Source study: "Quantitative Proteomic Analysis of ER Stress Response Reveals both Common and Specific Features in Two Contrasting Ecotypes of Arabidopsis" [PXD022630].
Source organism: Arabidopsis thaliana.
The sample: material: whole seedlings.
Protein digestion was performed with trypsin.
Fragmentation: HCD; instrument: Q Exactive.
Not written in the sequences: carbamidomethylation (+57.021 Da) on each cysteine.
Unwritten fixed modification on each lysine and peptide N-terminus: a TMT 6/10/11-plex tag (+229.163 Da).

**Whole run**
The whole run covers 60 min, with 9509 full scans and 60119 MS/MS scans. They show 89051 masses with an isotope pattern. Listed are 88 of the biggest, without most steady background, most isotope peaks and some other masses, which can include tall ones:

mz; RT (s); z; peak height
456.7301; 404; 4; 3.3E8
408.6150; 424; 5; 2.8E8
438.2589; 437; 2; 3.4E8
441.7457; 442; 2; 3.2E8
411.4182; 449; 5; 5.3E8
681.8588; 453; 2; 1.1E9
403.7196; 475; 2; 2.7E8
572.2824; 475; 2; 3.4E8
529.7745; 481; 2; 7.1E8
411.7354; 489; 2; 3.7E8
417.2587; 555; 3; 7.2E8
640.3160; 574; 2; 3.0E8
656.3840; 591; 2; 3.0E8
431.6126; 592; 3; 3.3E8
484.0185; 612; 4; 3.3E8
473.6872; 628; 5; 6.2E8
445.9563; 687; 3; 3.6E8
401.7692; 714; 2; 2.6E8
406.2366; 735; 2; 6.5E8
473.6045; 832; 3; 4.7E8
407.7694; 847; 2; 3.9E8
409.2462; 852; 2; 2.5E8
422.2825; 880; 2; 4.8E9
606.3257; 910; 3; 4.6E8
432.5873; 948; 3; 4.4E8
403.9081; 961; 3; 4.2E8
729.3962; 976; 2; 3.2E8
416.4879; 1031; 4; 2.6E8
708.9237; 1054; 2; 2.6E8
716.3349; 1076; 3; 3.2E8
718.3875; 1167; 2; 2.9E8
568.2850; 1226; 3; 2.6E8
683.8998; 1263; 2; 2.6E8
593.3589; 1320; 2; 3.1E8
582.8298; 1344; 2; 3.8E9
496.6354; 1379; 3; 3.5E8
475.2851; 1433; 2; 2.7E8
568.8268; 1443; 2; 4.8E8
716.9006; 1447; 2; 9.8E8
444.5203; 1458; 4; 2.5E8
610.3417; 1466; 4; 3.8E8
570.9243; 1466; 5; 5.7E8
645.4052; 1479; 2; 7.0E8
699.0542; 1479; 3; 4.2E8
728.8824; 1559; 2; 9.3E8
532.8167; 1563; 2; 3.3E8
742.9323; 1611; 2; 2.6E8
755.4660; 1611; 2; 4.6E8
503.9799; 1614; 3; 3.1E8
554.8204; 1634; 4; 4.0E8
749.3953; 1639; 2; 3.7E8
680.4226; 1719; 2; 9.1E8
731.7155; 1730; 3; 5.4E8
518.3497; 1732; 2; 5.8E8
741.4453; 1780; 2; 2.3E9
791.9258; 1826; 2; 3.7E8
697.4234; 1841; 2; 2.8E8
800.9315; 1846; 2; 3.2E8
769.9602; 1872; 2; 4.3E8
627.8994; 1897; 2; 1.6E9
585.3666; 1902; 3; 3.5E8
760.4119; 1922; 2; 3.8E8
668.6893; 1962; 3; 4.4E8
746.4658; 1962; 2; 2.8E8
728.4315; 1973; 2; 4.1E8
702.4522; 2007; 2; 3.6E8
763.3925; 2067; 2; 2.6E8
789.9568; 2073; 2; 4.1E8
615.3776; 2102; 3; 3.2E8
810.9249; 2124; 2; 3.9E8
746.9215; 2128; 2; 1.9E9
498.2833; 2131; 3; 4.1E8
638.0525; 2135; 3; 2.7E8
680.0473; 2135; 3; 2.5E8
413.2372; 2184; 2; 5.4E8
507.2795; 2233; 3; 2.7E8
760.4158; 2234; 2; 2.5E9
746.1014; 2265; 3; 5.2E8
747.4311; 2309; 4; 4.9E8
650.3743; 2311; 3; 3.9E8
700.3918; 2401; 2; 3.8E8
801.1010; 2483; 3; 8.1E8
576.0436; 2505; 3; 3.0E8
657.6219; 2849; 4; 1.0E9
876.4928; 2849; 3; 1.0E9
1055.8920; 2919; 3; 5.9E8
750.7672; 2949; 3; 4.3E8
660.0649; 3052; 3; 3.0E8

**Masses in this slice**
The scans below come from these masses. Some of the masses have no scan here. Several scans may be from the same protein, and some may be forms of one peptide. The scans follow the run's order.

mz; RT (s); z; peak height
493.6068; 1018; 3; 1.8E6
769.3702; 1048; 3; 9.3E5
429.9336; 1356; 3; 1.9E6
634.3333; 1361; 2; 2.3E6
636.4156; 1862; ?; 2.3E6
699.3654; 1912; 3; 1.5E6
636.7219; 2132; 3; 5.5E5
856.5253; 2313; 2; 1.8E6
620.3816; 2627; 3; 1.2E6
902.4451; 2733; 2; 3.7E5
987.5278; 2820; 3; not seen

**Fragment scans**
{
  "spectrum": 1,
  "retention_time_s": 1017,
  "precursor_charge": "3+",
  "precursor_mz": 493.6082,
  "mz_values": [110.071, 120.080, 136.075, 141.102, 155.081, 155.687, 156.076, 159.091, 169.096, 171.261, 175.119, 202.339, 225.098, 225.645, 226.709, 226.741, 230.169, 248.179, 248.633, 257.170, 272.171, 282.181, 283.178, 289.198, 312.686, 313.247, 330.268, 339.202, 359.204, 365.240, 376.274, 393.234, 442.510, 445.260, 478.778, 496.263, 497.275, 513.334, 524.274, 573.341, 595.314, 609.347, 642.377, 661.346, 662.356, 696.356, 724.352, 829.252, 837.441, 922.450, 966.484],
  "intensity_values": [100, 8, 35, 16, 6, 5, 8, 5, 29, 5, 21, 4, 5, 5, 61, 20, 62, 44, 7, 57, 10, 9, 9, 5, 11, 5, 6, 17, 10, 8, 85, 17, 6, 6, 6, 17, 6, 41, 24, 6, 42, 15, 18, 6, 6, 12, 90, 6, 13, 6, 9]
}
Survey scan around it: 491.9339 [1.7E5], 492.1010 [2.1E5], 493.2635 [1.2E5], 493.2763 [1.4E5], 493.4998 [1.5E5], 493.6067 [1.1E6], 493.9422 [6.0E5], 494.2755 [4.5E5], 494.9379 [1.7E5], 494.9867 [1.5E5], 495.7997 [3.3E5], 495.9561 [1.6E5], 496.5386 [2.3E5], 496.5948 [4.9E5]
Assignments: y1 +K (376.274), y2 +H (513.334), y2 2+ (257.170), y3 +E (642.377), b1 +Y (393.234), b2 +M (524.274), b3 +A (595.314), b4 +E (724.352), b5 +L (837.441), b6 +E (966.484), y3-H2O 2+ (312.686), a1 (365.240), a4 (696.356), immonium H (110.071), immonium Y (136.075), tag ion (230.169)
Proposed peptide: YMAELEHK
Estimated confidence: 90%
Source protein: bZIP transcription factor 30 (BZIP30, Q9SIG8)

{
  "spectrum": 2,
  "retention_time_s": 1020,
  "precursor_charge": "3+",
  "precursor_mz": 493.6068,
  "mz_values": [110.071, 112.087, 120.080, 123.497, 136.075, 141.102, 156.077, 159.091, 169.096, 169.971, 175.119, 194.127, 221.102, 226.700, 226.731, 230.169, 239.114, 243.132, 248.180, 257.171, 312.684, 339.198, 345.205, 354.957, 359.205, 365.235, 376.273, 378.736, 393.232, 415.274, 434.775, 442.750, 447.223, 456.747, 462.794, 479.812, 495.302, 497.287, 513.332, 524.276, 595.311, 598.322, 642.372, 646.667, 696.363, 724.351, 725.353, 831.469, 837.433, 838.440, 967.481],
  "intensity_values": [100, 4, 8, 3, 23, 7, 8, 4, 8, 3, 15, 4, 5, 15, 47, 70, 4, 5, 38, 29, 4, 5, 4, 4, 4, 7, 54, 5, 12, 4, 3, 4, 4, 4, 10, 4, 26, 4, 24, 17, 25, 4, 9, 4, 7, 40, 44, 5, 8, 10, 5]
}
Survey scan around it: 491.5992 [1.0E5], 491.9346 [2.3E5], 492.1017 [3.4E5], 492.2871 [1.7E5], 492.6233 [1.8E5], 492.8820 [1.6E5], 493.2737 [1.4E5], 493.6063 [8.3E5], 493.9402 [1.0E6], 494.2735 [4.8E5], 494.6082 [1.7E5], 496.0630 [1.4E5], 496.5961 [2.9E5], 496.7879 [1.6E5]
Same precursor as scan 1 and at about the same time. The peaks in common include that scan's b2, b3, b4, b5, y1, y2, y2 2+ and y3.
Assignments: y1 +K (376.273), y2 +H (513.332), y2 2+ (257.171), y3 +E (642.372), y5 2+ +EL (442.750), b1 +Y (393.232), b2 +M (524.276), b3 +A (595.311), b4 +E (724.351), b5 +L (837.433), y3-H2O 2+ (312.684), a1 (365.235), a4 (696.363), int EL (243.132), immonium H (110.071), immonium Y (136.075), tag ion (230.169)
Proposed peptide: YMAELEHK
Estimated confidence: 99%
Source protein: bZIP transcription factor 30 (BZIP30, Q9SIG8)

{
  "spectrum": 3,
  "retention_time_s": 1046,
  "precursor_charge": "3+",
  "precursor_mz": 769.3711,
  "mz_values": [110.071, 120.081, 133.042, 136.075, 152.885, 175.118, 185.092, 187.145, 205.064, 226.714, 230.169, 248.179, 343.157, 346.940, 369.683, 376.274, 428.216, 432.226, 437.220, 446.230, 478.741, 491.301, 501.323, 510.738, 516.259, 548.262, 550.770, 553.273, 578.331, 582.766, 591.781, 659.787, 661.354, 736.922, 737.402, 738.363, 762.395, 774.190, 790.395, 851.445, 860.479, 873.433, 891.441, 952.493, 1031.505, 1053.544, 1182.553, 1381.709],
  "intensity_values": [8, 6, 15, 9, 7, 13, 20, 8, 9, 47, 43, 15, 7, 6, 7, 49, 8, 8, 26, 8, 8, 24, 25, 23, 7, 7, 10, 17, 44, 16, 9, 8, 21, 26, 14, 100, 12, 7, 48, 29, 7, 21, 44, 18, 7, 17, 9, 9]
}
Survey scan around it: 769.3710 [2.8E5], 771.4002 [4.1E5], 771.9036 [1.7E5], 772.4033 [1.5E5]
Assignments: y1 +K (376.274), y2 +D (491.301), y3 +S (578.331), y4 +C (738.363), y4 2+ (369.683), y5 +I (851.445), y6 +T (952.493), y7 +T (1053.544), b3 +LSA (501.323), b4 +C (661.354), b5 +E (790.395), b6 +T (891.441), b6-H2O (873.433), b8-CH4SO (1031.505), a5 (762.395), int M[+15.9949]G (205.064), immonium C(cam) (133.042), tag ion (230.169)
Proposed peptide: LSACETM[+15.9949]GSATTICSDK
Estimated confidence: 99%
Source protein: Calcium-transporting ATPase 8, plasma membrane-type (ACA8, Q9LF79) (or a close relative)

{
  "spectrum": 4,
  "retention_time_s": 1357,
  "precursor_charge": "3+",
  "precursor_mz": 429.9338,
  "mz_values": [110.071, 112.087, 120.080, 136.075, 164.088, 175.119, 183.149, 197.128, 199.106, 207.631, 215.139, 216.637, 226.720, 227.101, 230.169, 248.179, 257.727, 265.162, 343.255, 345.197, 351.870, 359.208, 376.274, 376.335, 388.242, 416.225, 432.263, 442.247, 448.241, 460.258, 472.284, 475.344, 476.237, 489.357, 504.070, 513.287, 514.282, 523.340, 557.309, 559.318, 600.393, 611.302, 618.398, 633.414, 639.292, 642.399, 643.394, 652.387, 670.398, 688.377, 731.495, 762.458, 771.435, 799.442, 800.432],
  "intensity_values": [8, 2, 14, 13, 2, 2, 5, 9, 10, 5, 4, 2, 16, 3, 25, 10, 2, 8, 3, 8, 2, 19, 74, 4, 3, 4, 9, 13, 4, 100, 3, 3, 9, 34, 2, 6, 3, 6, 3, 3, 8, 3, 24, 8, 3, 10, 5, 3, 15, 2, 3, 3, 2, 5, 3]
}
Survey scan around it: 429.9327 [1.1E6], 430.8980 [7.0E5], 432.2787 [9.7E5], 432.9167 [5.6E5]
Assignments: y1 +K (376.274), y2 +L (489.357), y3 +E (618.398), y4 +I (731.495), b1 +E (359.208), b2 +T (460.258), b3 +P (557.309), b4 +I (670.398), b5 +E (799.442), y3-H2O (600.393), b2-H2O (442.247), b4-H2O (652.387), a2 (432.263), a4 (642.399), a5 (771.435), int TP (199.106), tag ion (230.169), a4 isotope (643.394), b5 isotope (800.432)
Proposed peptide: ETPIELK
Estimated confidence: 95%
Source protein: 3-hydroxyacyl-[acyl-carrier-protein] dehydratase (At2g22230, Q9SIE3)

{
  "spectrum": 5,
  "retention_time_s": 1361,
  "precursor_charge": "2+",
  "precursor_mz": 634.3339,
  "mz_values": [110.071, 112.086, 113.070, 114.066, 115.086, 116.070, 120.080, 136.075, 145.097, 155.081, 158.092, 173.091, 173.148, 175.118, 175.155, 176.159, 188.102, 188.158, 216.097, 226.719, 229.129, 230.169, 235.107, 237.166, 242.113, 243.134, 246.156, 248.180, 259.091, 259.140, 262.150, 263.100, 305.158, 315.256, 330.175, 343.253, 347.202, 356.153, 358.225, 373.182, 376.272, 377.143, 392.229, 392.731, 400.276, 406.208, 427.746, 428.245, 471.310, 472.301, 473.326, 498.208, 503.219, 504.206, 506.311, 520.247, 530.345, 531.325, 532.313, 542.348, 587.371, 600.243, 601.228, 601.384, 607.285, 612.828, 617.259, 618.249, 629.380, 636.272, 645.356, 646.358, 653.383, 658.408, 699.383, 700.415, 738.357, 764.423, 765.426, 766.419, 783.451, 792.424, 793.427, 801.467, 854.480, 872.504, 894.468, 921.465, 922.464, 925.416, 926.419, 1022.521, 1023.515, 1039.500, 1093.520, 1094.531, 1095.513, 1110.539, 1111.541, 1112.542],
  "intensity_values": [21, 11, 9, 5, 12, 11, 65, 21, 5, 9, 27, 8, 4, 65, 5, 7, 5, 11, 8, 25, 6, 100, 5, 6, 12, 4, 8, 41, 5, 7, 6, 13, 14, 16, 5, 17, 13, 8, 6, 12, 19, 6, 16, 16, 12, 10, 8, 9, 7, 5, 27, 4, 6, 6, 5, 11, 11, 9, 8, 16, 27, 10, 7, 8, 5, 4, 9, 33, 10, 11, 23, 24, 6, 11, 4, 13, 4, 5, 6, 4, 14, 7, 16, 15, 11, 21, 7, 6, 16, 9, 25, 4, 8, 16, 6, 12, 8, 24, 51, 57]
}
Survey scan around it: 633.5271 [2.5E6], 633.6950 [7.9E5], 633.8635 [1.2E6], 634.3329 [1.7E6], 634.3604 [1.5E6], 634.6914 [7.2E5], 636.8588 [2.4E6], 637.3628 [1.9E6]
Assignments: y1 +R (175.118), y2 +A (246.156), y3 +T (347.202), y8 (925.416), b1 +L (343.253), b2 +G (400.276), b4 +MN (645.356), b5 +F (792.424), b6 +E (921.465), b7 +T (1022.521), y1-NH3 (158.092), y2-NH3 (229.129), y3-NH3 (330.175), a1 (315.256), a5 (764.423), immonium R-NH3 (112.086), immonium F (120.080), tag ion (230.169)
Proposed peptide: LGMNFETAR
Estimated confidence: 99%
Source protein: Calcium-transporting ATPase 8, plasma membrane-type (ACA8, Q9LF79)

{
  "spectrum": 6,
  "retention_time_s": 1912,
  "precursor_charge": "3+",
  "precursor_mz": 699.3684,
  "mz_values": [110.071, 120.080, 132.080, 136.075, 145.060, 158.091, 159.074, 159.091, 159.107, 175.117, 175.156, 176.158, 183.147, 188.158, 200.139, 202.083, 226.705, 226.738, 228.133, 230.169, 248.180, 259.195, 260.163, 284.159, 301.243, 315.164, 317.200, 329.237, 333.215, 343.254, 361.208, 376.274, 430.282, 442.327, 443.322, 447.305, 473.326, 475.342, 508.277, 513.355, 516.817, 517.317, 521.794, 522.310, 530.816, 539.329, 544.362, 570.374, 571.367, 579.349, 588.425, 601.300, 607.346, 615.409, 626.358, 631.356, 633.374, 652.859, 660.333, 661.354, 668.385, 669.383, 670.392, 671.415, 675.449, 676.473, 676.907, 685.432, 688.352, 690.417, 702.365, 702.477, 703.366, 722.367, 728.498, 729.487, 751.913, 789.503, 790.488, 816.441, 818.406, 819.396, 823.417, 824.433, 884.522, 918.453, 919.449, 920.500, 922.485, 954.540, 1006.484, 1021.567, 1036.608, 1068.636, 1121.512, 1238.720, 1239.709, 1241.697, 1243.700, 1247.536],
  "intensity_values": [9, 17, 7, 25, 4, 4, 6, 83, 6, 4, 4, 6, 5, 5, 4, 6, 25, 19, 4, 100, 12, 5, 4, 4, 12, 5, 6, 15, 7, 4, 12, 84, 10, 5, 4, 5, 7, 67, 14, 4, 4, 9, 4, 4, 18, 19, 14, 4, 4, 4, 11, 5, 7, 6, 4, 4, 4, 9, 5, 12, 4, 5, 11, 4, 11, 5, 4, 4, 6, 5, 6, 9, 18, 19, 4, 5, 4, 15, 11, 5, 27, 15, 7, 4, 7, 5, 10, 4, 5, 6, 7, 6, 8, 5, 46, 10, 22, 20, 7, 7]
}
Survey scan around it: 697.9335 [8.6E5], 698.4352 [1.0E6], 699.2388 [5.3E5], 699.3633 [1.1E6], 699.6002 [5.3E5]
Assignments: y1 +K (376.274), y2 +V (475.342), y3 +L (588.425), y4 +N (702.477), y5 +S (789.503), b1 +S (317.200), b2 +I (430.282), b3 +S (517.317), b6 +GED (818.406), b7 +T (919.449), b8 +S (1006.484), b9 +D (1121.512), y4-NH3 (685.432), y10-H2O 2+ (688.352), int SNL (315.164), immonium W (159.091), tag ion (230.169), b6 isotope (819.396)
Proposed peptide: SISGEDTSDWSNLVK
Estimated confidence: 99%
Source protein: bZIP transcription factor 30 (BZIP30, Q9SIG8)

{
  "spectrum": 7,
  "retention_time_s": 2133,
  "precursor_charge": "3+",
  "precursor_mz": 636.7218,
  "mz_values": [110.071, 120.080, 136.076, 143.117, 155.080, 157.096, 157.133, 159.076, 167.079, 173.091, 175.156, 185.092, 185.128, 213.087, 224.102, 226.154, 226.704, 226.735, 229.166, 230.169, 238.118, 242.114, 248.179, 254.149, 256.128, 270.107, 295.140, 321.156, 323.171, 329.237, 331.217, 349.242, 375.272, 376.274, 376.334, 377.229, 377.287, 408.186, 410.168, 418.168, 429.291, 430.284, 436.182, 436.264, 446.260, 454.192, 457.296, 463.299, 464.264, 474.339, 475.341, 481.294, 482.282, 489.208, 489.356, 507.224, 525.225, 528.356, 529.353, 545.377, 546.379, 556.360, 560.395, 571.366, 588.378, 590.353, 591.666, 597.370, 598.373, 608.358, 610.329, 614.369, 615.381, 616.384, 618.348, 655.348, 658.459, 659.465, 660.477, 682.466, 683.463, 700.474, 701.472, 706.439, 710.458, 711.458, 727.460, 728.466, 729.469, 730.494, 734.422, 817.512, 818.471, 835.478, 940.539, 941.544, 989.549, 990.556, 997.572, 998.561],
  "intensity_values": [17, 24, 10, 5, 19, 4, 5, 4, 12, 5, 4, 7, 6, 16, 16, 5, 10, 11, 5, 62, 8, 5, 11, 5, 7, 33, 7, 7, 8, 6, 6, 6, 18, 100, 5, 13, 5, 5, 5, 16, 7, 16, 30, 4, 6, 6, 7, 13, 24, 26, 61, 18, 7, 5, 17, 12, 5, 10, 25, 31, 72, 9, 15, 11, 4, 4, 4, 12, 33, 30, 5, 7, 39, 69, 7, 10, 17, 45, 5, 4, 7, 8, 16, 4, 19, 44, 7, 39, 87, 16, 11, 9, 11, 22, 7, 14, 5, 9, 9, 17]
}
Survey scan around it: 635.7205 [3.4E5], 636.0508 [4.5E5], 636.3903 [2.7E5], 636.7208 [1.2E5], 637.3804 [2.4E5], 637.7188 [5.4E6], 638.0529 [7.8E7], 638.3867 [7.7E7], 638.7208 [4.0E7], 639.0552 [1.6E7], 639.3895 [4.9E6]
Assignments: y1 +K (376.274), y2 +I (489.356), y3 +A (560.395), y4 +V (659.465), y5 +A (730.494), y6 +S (817.512), b1 +V (329.237), b3 +IE (571.366), b4 +Y (734.422), b5 +T (835.478), b7 +PG (989.549), a4 (706.439), immonium Y (136.076), tag ion (230.169), y4 isotope (660.477), b7 isotope (990.556)
Proposed peptide: VIEYTPGVSAVAIK via the M+3 peak
Estimated confidence: 99%
Source protein: 3-hydroxyacyl-[acyl-carrier-protein] dehydratase (At2g22230, Q9SIE3)

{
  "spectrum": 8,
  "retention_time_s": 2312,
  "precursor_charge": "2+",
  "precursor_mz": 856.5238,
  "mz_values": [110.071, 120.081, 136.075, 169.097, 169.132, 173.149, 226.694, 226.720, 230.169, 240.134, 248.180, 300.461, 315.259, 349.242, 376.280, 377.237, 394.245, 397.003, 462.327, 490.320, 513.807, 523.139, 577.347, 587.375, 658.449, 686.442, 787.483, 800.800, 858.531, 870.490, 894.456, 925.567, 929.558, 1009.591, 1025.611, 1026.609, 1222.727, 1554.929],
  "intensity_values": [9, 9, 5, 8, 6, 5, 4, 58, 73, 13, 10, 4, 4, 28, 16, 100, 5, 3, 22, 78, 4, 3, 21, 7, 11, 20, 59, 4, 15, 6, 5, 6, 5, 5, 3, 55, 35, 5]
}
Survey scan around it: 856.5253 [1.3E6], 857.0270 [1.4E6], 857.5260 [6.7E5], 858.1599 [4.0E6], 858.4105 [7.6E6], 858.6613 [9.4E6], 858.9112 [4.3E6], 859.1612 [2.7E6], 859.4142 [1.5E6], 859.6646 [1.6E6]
Assignments: y3 +SNK (577.347), y5 +PI (787.483), y7 +AA (929.558), y8 +P (1026.609), y8 2+ (513.807), b1 +F (377.237), b2 +I (490.320), b3 +P (587.375), b4 +V (686.442), b7 +PAA (925.567), b10 +PIS (1222.727), y8-NH3 (1009.591), a1 (349.242), a2 (462.327), a4 (658.449), int PA (169.097), int PAA (240.134), immonium F (120.081), tag ion (230.169)
Proposed peptide: FIPVPAAPISNK
Estimated confidence: 99%
Source protein: Calcium-transporting ATPase 8, plasma membrane-type (ACA8, Q9LF79)

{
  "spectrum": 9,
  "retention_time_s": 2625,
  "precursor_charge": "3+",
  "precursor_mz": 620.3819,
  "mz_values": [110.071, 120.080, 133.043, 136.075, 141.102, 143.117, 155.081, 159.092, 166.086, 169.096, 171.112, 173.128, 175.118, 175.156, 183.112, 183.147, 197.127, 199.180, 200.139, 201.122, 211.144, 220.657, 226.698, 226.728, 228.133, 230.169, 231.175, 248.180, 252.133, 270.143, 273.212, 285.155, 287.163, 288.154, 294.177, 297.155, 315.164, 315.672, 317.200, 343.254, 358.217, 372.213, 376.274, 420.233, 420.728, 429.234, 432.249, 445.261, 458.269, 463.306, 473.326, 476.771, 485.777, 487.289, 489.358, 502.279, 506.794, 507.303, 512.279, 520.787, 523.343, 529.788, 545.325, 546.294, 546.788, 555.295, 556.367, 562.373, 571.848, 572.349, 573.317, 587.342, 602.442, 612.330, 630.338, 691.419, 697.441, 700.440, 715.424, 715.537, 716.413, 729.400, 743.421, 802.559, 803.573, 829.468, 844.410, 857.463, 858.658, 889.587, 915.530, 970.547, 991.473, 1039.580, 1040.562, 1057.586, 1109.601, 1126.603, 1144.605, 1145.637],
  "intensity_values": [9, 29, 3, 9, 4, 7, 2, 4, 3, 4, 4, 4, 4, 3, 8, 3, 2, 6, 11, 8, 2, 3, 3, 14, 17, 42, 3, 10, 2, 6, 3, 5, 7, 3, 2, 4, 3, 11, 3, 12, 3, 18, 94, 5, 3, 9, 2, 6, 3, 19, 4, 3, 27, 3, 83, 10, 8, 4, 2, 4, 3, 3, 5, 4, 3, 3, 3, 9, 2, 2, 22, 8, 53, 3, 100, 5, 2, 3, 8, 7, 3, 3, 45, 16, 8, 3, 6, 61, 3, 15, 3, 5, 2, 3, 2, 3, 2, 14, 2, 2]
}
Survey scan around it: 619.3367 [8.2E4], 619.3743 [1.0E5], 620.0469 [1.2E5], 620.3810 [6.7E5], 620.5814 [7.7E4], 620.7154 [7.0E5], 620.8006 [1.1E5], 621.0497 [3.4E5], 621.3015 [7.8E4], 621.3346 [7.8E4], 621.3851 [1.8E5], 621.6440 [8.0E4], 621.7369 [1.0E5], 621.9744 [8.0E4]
Assignments: y1 +K (376.274), y2 +I (489.358), y3 +L (602.442), y5 +SL (802.559), y6 +S (889.587), b1 +S (317.200), b3 +GA (445.261), b4 +G (502.279), b5 +A (573.317), b6 +G (630.338), b7 +I (743.421), b8 +N (857.463), b9 +L (970.547), b10 +S (1057.586), b11 +S (1144.605), b6-H2O (612.330), b10-NH3 (1040.562), b11-H2O (1126.603), a5 (545.325), a7 (715.424), a8 (829.468), int GI-CO (143.117), int GI (171.112), int LS-CO (173.128), int LS-H2O (183.112), int IN-CO (200.139), int LS (201.122), int IN (228.133), int LSS-H2O (270.143), int GIN (285.155), int LSS (288.154), int NLS-H2O (297.155), int NLS (315.164), tag ion (230.169), tag ion isotope (231.175), y5 isotope (803.573)
Proposed peptide: SGAGAGINLSSLLIK
Estimated confidence: 99%
Source protein: Ribosomal RNA-processing protein 42 (RRP42, Q9FPI0)

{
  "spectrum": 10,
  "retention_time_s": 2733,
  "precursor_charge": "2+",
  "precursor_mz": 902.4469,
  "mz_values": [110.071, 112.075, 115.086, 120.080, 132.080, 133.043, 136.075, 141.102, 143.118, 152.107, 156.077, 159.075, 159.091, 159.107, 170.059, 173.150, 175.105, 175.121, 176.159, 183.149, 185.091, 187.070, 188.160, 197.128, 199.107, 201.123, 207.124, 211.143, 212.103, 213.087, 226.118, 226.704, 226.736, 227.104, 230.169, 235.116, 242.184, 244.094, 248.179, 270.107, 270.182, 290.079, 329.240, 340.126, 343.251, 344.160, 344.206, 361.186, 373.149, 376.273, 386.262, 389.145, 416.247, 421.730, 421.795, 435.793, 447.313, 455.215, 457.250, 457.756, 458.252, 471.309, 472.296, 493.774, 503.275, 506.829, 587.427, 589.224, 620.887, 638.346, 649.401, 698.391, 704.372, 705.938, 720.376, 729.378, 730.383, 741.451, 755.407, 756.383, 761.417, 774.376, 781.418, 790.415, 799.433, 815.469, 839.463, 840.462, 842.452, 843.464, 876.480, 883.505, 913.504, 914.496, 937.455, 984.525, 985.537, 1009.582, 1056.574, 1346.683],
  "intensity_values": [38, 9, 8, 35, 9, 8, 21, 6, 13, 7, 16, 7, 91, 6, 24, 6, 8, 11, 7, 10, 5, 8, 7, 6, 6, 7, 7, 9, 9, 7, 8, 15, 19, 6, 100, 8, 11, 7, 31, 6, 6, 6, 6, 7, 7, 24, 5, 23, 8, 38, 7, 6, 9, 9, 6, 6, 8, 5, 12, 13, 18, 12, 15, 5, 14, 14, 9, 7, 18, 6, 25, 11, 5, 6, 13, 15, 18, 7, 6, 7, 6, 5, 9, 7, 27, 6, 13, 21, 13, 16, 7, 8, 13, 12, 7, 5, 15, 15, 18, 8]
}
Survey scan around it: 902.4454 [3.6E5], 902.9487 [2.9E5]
Assignments: no assignments
Proposed peptide: unidentified

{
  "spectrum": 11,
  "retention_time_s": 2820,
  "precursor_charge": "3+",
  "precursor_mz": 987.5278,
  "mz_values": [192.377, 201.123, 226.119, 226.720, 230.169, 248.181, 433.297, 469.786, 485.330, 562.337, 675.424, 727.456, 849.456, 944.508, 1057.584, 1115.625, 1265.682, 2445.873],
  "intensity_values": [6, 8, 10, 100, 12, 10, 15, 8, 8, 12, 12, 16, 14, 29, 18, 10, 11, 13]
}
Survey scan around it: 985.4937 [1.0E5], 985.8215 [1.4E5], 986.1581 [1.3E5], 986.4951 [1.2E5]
Assignments: y2 +GK (433.297), y3 +E (562.337), y4 +I (675.424), b3 +AIA (485.330), b5 +LE (727.456), b7 +CG (944.508), b8 +I (1057.584), int LS (201.123), tag ion (230.169)
Proposed peptide: AIALECGILSSDADLSEPTLIEGK
Estimated confidence: 90%
Source protein: Calcium-transporting ATPase 8, plasma membrane-type (ACA8, Q9LF79)

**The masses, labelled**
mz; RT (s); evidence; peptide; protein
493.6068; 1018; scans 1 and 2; YMAELEHK; BZIP30
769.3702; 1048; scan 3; LSACETM[+15.9949]GSATTICSDK; ACA8 (or a close relative)
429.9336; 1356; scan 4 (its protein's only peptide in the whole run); ETPIELK; 3-hydroxyacyl-[acyl-carrier-protein] dehydratase (Q9SIE3) (rests on one peptide)
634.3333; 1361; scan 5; LGMNFETAR; ACA8
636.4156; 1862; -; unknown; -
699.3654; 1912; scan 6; SISGEDTSDWSNLVK; BZIP30
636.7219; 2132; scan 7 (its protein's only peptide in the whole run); VIEYTPGVSAVAIK via the M+3 peak; 3-hydroxyacyl-[acyl-carrier-protein] dehydratase (Q9SIE3) (rests on one peptide)
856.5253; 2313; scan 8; FIPVPAAPISNK; ACA8
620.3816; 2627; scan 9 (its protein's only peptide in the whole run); SGAGAGINLSSLLIK; RRP42 (rests on one peptide)
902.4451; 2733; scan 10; unknown; -
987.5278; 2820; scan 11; AIALECGILSSDADLSEPTLIEGK; ACA8

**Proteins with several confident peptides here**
- Scans 1, 2 and 6: 2 peptides of bZIP transcription factor 30 (BZIP30, Q9SIG8). These scans cover residues 174-188 and 394-401 of its 519 residues.
- Scans 3, 5, 8 and 11: 4 peptides of Calcium-transporting ATPase 8, plasma membrane-type (ACA8, Q9LF79). These scans cover residues 467-483, 556-564, 715-738 and 1044-1055 of its 1074 residues. 1 of the peptides could also come from a close relative.
- Scans 4 and 7: 2 peptides of 3-hydroxyacyl-[acyl-carrier-protein] dehydratase (At2g22230, Q9SIE3). These scans cover residues 62-68 and 97-110 of its 220 residues.